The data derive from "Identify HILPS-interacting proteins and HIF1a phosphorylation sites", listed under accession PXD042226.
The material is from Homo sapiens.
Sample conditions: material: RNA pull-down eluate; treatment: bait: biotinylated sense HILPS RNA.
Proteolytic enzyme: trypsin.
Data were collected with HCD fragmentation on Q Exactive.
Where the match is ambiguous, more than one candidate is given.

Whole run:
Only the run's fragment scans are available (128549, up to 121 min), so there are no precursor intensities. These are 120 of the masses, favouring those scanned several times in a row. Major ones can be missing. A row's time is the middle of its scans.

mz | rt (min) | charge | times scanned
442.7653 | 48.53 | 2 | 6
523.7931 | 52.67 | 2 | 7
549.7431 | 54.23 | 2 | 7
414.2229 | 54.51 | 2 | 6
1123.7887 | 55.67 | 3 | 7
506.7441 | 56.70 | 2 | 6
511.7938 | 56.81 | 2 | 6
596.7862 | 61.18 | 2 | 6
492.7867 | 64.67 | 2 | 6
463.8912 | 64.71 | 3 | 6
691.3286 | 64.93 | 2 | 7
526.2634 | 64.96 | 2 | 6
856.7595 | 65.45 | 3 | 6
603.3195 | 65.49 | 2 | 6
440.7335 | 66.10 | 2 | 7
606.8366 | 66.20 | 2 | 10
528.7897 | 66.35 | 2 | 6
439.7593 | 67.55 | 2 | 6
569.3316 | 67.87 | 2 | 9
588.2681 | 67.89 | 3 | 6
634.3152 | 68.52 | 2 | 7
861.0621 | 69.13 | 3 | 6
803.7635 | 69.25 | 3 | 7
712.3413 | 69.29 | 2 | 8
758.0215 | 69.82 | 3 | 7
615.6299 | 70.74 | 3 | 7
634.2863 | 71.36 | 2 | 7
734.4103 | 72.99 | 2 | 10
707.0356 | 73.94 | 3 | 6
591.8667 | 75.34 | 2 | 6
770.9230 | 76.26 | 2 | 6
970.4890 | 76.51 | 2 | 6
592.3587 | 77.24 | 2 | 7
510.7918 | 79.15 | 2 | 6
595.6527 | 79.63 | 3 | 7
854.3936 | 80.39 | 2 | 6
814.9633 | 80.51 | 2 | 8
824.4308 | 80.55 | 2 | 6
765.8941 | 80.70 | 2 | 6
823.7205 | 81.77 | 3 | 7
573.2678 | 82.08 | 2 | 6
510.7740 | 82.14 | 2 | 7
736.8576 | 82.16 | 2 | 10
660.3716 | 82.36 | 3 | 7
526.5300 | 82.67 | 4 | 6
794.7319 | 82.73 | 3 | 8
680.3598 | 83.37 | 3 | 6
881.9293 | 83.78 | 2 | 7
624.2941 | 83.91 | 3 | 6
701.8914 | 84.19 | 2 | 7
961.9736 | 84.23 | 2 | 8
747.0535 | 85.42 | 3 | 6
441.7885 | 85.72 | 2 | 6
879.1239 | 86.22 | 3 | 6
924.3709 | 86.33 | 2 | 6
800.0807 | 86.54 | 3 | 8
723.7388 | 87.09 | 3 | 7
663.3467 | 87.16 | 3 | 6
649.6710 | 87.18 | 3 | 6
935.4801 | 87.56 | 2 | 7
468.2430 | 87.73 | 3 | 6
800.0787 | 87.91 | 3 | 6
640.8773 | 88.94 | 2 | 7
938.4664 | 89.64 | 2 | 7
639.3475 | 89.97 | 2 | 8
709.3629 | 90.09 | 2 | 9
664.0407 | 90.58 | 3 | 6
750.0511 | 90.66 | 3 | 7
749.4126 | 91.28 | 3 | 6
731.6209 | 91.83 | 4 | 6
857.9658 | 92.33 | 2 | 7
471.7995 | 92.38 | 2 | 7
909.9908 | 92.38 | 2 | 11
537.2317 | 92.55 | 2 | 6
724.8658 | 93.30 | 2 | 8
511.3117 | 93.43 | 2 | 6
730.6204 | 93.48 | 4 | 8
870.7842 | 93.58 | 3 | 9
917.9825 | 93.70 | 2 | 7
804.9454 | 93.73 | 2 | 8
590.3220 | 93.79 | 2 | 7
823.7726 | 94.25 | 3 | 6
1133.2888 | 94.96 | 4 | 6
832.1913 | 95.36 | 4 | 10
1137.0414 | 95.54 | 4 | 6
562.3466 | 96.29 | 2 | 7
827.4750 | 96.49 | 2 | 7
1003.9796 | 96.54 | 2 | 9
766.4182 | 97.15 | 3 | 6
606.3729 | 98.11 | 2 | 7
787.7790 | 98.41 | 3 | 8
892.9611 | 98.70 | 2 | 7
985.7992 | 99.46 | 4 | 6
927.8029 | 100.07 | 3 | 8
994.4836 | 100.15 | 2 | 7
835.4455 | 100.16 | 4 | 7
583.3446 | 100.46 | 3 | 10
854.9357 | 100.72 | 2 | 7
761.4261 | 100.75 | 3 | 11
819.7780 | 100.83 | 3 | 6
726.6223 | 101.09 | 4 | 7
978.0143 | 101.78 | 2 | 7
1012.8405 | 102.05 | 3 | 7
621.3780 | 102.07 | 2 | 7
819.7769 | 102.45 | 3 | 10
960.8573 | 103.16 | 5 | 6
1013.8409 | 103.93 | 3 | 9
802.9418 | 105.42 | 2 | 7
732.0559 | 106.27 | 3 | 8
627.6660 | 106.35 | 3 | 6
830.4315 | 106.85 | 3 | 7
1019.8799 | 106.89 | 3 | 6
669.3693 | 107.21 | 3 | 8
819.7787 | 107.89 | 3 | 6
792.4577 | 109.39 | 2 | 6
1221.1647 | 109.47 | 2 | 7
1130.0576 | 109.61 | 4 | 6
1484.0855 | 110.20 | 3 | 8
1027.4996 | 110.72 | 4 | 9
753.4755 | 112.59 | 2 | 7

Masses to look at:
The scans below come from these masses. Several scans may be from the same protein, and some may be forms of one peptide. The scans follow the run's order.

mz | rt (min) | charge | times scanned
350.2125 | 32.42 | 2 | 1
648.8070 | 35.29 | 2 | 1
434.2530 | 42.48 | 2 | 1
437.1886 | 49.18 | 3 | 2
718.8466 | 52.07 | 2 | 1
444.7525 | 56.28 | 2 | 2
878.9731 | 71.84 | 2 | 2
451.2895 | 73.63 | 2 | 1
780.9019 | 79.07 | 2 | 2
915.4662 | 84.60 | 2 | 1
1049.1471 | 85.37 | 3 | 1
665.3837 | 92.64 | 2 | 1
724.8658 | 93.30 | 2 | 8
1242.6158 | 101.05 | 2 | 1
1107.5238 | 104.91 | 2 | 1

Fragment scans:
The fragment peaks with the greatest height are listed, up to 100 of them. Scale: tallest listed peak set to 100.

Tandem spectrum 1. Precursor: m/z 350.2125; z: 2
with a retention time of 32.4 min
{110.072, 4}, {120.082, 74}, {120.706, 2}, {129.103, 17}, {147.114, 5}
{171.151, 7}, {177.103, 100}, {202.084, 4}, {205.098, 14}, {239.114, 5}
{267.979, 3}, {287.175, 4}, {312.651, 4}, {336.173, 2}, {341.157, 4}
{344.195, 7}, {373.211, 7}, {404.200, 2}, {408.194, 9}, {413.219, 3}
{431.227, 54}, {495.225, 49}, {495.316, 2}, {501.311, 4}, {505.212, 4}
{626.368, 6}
Proposed sequence: no peptide assigned

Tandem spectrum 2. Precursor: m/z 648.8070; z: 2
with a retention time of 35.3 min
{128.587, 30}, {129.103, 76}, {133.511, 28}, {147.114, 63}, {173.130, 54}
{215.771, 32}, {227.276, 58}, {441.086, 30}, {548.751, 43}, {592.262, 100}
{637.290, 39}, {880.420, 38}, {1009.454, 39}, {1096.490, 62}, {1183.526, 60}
Proposed sequence: LSSEDKETMEK 0.98
From: Endoplasmic reticulum chaperone BiP (HSPA5, P11021)
Labelled peaks: y1-H2O = 129.103, y1 = 147.114, a2 = 173.130, y9²⁺ = 548.751, y10²⁺ = 592.262, y5 = 637.290, y7 = 880.420, y8 = 1009.454, y9 = 1096.490, y10 = 1183.526

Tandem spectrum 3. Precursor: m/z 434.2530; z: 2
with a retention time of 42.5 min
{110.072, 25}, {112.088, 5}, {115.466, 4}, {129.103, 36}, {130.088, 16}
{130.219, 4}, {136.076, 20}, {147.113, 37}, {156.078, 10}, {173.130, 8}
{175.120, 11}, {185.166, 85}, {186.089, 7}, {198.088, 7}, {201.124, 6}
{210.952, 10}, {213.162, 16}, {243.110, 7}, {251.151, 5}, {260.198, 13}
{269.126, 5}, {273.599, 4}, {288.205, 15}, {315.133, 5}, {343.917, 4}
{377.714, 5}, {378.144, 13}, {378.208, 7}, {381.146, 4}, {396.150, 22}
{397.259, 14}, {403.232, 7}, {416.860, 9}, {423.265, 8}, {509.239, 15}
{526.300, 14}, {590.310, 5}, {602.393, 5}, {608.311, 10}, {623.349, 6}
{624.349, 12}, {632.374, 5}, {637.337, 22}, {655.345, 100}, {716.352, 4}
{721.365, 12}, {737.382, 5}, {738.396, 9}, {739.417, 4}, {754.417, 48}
Proposed sequence: LVEEHLK 0.99
From: Histone acetyltransferase KAT8 (KAT8, Q9H7Z6)
Labelled peaks: imm(H) = 110.072, y1-H2O = 129.103, y1-NH3 = 130.088, y1 = 147.113, a2 = 185.166, b2 = 213.162, internal HL = 251.151, y2 = 260.198, y6²⁺ = 377.714, y3 = 397.259, internal EEHL = 509.239, y4 = 526.300, b5 = 608.311, y5-H2O = 637.337, y5 = 655.345, y6-NH3 = 737.382, y6 = 754.417

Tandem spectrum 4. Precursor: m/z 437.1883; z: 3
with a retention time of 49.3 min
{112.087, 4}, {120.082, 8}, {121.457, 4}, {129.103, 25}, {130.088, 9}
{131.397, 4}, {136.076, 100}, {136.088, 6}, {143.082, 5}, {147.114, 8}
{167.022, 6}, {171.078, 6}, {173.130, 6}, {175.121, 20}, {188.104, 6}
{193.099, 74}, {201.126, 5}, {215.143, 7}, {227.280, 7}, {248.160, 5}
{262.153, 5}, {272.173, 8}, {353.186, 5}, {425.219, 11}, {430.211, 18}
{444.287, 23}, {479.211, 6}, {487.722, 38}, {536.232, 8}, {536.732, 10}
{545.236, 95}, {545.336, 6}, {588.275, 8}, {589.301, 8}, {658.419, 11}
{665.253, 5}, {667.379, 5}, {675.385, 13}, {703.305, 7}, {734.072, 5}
Proposed sequence: GYDDRDYYSR 0.99
From: Transformer-2 protein homolog beta (TRA2B, P62995)
Labelled peaks: imm(R-NH3) = 112.087, imm(Y) = 136.076, y1 = 175.121, a2 = 193.099, y2 = 262.153, y3 = 425.219, y6²⁺ = 430.211, y7-NH3²⁺ = 479.211, y7²⁺ = 487.722, y8-H2O²⁺ = 536.232, y8-NH3²⁺ = 536.732, y8²⁺ = 545.236, y4 = 588.275, y5 = 703.305

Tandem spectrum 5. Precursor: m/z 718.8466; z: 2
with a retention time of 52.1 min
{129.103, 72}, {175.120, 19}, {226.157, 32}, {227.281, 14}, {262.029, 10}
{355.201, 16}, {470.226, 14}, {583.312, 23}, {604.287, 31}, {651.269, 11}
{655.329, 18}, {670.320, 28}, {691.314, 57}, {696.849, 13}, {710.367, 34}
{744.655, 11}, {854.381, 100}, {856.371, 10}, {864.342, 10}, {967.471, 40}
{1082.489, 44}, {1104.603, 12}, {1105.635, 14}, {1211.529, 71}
Proposed sequence: PKEDIYSGGGGGGSR 0.99
From: Heterogeneous nuclear ribonucleoprotein A0 (HNRNPA0, Q13151)
Labelled peaks: y1 = 175.120, b2 = 226.157, b3 = 355.201, b4 = 470.226, b5 = 583.312, y8 = 604.287, y14²⁺ = 670.320, y9 = 691.314, y10 = 854.381, y11 = 967.471, y12 = 1082.489, y13 = 1211.529

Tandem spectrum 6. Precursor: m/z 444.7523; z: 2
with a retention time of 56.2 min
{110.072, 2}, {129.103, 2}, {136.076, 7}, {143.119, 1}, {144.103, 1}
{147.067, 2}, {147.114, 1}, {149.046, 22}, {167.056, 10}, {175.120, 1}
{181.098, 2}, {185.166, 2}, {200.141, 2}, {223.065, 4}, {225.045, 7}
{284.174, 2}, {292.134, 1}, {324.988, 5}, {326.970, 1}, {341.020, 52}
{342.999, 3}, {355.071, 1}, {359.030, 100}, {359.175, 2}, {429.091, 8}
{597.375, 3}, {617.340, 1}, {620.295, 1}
Proposed sequence: unassigned

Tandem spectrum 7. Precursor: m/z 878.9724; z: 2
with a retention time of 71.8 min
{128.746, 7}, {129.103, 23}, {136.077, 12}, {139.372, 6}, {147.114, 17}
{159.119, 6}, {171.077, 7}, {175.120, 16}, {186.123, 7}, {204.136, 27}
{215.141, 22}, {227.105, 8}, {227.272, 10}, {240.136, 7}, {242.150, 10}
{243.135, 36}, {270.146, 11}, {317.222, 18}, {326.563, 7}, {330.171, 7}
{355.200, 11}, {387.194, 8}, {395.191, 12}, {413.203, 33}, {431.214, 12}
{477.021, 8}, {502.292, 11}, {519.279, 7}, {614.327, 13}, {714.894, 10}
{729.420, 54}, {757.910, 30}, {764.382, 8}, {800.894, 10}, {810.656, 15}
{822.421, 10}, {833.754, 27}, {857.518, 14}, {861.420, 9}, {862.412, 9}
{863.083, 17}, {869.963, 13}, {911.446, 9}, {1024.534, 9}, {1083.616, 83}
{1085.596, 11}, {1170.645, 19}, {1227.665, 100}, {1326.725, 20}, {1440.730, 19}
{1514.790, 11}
Proposed sequence: LESTVGSPEKPLSDLGK 0.99
From: Histone acetyltransferase KAT8 (KAT8, Q9H7Z6)
Labelled peaks: y1-H2O = 129.103, y1 = 147.114, y2-H2O = 186.123, y2 = 204.136, a2 = 215.141, internal PE = 227.105, b2 = 243.135, y3 = 317.222, b3 = 330.171, internal PEK = 355.200, b4-H2O = 413.203, b4 = 431.214, y5 = 519.279, y12²⁺ = 614.327, y7 = 729.420, y15²⁺ = 757.910, y16²⁺ = 822.421, y8 = 857.518, precursor-H2O²⁺ = 869.963, y10 = 1083.616, y11 = 1170.645, y12 = 1227.665, y13 = 1326.725, b14 = 1440.730, y15 = 1514.790

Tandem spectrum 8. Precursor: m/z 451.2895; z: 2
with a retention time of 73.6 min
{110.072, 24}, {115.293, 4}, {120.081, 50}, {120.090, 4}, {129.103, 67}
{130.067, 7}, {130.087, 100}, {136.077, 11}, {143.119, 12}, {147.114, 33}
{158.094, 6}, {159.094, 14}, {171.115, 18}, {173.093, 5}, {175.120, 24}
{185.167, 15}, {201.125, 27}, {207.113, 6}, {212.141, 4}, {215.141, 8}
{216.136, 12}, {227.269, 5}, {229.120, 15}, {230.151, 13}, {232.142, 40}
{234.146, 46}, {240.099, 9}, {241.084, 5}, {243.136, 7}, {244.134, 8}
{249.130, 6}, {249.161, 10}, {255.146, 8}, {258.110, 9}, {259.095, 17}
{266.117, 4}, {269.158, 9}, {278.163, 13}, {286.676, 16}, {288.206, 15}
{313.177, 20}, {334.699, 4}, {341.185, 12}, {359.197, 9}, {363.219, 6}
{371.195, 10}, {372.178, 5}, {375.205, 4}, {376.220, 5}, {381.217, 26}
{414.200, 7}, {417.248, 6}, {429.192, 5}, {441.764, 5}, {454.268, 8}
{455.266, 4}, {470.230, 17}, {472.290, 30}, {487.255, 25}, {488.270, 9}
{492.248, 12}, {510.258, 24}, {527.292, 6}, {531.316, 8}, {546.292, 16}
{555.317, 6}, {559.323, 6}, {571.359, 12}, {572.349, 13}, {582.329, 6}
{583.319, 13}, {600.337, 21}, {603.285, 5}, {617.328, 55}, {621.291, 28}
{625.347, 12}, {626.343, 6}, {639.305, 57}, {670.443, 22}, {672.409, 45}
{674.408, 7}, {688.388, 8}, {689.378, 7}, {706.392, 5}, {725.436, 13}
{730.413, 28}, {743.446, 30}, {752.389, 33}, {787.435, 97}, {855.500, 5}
Proposed sequence: no confident match

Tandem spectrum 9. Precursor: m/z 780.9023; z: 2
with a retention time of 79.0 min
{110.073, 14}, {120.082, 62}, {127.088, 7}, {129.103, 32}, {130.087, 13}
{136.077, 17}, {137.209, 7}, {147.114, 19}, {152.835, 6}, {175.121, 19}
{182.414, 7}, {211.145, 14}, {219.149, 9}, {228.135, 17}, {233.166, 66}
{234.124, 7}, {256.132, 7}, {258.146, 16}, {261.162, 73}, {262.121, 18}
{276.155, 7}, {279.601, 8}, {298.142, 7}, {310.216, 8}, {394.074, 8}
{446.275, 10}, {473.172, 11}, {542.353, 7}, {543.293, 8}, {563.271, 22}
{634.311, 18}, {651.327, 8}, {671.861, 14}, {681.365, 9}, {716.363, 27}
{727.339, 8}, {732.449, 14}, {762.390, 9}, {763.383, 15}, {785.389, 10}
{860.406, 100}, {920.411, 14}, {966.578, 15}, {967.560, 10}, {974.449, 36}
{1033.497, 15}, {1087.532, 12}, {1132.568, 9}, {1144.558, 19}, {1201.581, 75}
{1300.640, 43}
Proposed sequence: IFVGGLNPEATE(cam)EK 0.70
From: a variant or close relative of Heterogeneous nuclear ribonucleoprotein A/B (HNRNPAB, Q99729), if the peptide is right
Labelled peaks: imm(F) = 120.082, y1-H2O = 129.103, y1-NH3 = 130.087, y1 = 147.114, internal LN = 228.135, a2 = 233.166, y2-H2O = 258.146, b2 = 261.162, y2 = 276.155, internal PEA = 298.142, y4 = 563.271, y5 = 634.311, y7 = 860.406, y8 = 974.449, y9 = 1087.532, y10 = 1144.558, y11 = 1201.581, y12 = 1300.640

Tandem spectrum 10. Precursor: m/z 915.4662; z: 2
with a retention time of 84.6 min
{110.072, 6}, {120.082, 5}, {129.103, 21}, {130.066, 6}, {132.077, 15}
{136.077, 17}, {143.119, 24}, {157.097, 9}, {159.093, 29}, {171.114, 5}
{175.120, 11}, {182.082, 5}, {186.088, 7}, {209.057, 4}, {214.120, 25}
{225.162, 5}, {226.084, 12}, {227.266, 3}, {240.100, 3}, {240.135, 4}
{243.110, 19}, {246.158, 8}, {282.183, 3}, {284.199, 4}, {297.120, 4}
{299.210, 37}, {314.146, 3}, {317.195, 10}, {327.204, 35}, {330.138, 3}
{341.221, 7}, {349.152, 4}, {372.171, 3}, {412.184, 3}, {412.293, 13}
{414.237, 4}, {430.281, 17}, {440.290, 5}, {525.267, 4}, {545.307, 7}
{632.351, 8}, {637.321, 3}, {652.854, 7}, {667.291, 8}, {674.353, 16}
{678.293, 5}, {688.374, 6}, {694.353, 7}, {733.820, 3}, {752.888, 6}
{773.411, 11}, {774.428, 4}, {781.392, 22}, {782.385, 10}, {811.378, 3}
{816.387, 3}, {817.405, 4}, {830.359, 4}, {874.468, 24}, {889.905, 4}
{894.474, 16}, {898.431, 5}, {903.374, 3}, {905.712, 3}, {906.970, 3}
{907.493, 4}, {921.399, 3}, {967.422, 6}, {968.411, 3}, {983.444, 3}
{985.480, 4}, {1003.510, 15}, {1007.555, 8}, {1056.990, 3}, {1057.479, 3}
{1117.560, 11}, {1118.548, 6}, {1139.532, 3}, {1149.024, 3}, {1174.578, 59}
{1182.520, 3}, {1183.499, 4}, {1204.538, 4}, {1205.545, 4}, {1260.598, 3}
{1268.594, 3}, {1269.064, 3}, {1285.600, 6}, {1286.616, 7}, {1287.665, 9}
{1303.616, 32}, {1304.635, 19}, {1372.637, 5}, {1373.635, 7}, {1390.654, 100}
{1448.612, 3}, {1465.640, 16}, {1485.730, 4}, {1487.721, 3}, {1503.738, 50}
Proposed sequence: GVGIISEGNETVEDIAAR 0.99
From: Sodium/potassium-transporting ATPase subunit alpha-1 (ATP1A1, P05023) (or a close relative)
Labelled peaks: a2 = 129.103, internal GI-CO = 143.119, b2 = 157.097, internal GI = 171.114, y1 = 175.120, b3 = 214.120, y2 = 246.158, internal GII = 284.199, a4 = 299.210, y3 = 317.195, b4 = 327.204, a5 = 412.293, y4 = 430.281, b5 = 440.290, y5 = 545.307, y6 = 674.353, y8 = 874.468, y9 = 1003.510, y10 = 1117.560, y11 = 1174.578, y12-H2O = 1285.600, y12 = 1303.616, y13-H2O = 1372.637, y13-NH3 = 1373.635, y13 = 1390.654, y14-H2O = 1485.730, y14 = 1503.738

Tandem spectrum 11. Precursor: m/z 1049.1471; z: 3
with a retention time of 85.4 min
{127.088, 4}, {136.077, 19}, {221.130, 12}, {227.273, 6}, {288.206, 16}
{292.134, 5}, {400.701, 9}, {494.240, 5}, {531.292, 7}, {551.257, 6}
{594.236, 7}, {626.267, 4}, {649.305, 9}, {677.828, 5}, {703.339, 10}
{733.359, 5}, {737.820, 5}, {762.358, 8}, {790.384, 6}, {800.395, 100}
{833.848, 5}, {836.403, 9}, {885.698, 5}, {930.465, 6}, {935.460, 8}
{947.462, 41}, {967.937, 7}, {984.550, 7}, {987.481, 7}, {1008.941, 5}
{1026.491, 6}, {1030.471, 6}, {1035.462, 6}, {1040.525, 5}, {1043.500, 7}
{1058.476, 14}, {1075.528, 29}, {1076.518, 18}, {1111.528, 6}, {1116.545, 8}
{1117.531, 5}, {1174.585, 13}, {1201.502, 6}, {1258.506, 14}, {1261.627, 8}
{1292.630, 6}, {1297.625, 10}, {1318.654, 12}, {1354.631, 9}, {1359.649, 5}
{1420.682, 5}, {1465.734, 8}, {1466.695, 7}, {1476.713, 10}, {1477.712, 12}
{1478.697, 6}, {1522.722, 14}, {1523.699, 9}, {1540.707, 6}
Proposed sequence: TFSGSLSHLGESSSYQ(deam)GTGSVQFPGDQDLR 0.40
From: Cyclin-dependent kinase 12 (CDK12, Q9NYV4), if the peptide is right
Labelled peaks: imm(Y) = 136.077, a2 = 221.130, y2 = 288.206, internal FSG = 292.134, y7²⁺ = 400.701, b10²⁺ = 494.240, y4 = 531.292, y6 = 703.339, y7 = 800.395, b9 = 930.465, y8 = 947.462, b10 = 987.481, precursor-NH3³⁺ = 1043.500, y9-NH3 = 1058.476, y9 = 1075.528, b11 = 1116.545, y10 = 1174.585, y11 = 1261.627, y12 = 1318.654, b14-H2O = 1359.649, y14 = 1476.713, y14 13C = 1477.712, y29²⁺ = 1522.722, b15 = 1540.707

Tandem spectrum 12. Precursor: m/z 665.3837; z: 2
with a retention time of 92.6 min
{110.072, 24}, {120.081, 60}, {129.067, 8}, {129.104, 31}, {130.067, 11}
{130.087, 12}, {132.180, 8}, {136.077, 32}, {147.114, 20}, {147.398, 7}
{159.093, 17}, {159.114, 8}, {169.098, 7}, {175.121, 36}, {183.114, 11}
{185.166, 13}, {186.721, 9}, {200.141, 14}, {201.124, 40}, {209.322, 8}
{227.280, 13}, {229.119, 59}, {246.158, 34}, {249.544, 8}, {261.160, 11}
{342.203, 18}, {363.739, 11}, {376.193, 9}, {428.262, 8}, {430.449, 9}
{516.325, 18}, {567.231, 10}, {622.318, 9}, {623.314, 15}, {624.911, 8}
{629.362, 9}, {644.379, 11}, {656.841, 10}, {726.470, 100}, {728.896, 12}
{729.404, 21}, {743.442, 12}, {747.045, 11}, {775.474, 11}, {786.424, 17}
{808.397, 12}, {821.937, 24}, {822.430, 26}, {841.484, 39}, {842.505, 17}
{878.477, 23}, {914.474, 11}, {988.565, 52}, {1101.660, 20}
Proposed sequence: DLLFDPLGGVKR 0.99
From: Zinc finger CCCH domain-containing protein 7B (ZC3H7B, Q9UGR2)
Labelled peaks: imm(F) = 120.081, y1 = 175.121, a2 = 201.124, b2 = 229.119, internal LF = 261.160, b3 = 342.203, y7²⁺ = 363.739, internal LFD = 376.193, y5 = 516.325, y7 = 726.470, y8 = 841.484, y9 = 988.565, y10 = 1101.660

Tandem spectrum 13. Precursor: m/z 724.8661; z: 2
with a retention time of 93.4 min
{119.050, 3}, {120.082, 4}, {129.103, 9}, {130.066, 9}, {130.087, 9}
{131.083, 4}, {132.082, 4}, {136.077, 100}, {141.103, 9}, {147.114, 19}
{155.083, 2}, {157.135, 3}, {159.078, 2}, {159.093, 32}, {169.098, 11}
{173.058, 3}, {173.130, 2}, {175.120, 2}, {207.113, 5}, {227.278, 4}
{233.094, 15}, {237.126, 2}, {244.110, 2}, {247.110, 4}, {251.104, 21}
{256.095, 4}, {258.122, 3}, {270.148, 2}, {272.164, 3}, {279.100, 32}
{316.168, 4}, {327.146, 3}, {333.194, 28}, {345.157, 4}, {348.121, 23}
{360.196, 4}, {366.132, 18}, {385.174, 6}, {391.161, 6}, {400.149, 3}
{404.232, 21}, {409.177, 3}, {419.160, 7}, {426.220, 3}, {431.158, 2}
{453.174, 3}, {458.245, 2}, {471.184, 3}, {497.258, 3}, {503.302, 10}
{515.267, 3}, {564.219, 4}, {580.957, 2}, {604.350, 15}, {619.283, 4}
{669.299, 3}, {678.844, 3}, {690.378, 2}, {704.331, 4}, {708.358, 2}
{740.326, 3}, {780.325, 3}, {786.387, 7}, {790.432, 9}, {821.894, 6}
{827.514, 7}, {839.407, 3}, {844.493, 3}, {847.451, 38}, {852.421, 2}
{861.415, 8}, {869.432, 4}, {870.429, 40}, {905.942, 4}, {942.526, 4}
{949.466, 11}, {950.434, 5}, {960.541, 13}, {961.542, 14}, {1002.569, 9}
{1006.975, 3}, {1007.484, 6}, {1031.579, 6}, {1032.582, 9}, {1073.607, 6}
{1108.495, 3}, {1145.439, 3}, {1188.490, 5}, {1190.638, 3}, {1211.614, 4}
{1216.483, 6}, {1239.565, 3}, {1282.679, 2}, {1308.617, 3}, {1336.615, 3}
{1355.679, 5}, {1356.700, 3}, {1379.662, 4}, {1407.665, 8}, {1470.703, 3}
Proposed sequence: DGSGTALGWTVAWK 0.99
From: Streptavidin (P22629, Streptomyces avidinii), a common contaminant
Labelled peaks: y1-H2O = 129.103, y1-NH3 = 130.087, y1 = 147.114, imm(W) = 159.093, b2 = 173.058, internal TVA = 272.164, y2-NH3 = 316.168, internal GWT-H2O = 327.146, y2 = 333.194, internal GWT = 345.157, b5-H2O = 400.149, y3 = 404.232, internal LGWT = 458.245, b6-H2O = 471.184, y4 = 503.302, y5 = 604.350, y6 = 790.432, y7 = 847.451, y8-H2O = 942.526, y8 = 960.541, y8 13C = 961.542, y9 = 1031.579

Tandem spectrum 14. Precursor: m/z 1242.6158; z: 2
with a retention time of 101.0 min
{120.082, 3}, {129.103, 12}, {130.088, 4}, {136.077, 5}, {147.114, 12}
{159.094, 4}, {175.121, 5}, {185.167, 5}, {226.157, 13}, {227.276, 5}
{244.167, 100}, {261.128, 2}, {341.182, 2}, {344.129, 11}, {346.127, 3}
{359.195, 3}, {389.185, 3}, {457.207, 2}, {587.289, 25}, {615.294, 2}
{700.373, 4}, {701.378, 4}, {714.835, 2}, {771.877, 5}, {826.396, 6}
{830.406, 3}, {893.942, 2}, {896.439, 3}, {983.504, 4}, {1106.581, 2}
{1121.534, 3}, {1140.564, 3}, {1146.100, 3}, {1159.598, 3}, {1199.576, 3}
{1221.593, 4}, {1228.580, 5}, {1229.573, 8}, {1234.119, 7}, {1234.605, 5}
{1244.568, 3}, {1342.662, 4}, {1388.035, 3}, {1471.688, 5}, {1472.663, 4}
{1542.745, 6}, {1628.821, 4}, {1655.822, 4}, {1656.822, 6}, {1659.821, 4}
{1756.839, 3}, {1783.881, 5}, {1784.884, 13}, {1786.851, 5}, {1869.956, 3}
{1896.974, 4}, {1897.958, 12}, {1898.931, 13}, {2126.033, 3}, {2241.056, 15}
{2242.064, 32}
Proposed sequence: unidentified

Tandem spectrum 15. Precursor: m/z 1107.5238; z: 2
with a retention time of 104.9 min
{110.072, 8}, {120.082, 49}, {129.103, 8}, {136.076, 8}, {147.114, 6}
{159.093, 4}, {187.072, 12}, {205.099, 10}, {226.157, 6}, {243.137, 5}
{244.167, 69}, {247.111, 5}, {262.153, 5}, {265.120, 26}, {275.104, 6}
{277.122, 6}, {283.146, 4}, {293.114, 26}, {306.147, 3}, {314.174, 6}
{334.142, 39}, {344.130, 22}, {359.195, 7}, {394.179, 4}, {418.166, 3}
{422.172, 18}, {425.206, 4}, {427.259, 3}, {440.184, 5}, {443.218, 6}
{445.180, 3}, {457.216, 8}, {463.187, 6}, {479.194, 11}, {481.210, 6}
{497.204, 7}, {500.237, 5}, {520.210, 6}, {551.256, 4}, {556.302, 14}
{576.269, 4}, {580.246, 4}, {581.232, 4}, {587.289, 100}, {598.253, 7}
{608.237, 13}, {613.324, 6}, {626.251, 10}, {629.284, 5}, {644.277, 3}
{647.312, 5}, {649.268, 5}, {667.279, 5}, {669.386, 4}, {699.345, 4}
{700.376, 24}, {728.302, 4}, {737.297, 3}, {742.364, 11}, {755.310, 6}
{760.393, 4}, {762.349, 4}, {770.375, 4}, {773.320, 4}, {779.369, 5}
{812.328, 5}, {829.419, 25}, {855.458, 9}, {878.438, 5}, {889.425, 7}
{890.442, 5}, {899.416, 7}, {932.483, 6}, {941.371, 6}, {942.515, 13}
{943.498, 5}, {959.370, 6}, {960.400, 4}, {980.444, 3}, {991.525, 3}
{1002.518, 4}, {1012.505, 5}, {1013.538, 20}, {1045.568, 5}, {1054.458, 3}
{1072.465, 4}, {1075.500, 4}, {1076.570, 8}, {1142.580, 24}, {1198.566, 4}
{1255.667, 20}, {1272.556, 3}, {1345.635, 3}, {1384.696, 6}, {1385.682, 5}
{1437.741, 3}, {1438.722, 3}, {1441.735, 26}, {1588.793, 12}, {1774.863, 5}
Proposed sequence: EYFGEFGEIEAIELPMDPK 0.99
From: Heterogeneous nuclear ribonucleoprotein A/B (HNRNPAB, Q99729)
Labelled peaks: imm(F) = 120.082, y1-H2O = 129.103, imm(Y) = 136.076, y1 = 147.114, internal GE = 187.072, internal FG = 205.099, y2-H2O = 226.157, internal EI = 243.137, y2 = 244.167, a2 = 265.120, b2-H2O = 275.104, internal EF = 277.122, b2 = 293.114, internal IEA = 314.174, internal FGE = 334.142, internal PMD = 344.130, y3 = 359.195, b3-H2O = 422.172, internal IEAI = 427.259, b3 = 440.184, internal EIEA = 443.218, internal LPMD = 457.216, internal EFGE = 463.187, b4-H2O = 479.194, internal FGEF = 481.210, b4 = 497.204, y5 = 587.289, a5 = 598.253, b5-H2O = 608.237, b5 = 626.251, y6 = 700.376, b6-H2O = 755.310, b6 = 773.320, b7-H2O = 812.328, y7 = 829.419, b8-H2O = 941.371, y8 = 942.515, b8 = 959.370, y9 = 1013.538, b9-H2O = 1054.458, b9 = 1072.465, y10 = 1142.580, y11 = 1255.667, b11 = 1272.556, y12 = 1384.696, y13 = 1441.735, y14 = 1588.793, y16 = 1774.863

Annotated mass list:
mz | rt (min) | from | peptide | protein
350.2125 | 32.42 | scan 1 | no label | -
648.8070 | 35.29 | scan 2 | LSSEDKETMEK | HSPA5
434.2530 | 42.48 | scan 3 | LVEEHLK | KAT8
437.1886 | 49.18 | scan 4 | GYDDRDYYSR | TRA2B
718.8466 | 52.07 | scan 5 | PKEDIYSGGGGGGSR | HNRNPA0
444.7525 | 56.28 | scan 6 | no label | -
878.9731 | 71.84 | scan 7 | LESTVGSPEKPLSDLGK | KAT8
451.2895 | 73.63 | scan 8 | no label | -
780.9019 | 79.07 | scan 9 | IFVGGLNPEATE(cam)EK (uncertain) | a variant or close relative of HNRNPAB, if the peptide is right
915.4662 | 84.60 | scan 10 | GVGIISEGNETVEDIAAR | ATP1A1 (or a close relative)
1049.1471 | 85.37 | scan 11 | TFSGSLSHLGESSSYQ(deam)GTGSVQFPGDQDLR (only a guess) | CDK12, if the peptide is right
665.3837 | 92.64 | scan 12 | DLLFDPLGGVKR | ZC3H7B
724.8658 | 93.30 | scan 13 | DGSGTALGWTVAWK | Streptavidin (P22629) of Streptomyces avidinii, a contaminant
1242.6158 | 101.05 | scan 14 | no label | -
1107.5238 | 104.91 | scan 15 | EYFGEFGEIEAIELPMDPK | HNRNPAB

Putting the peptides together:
- Scans 3 and 7: 2 peptides of Histone acetyltransferase KAT8 (KAT8, Q9H7Z6). These scans cover residues 342-358 and 421-427 of its 458 residues.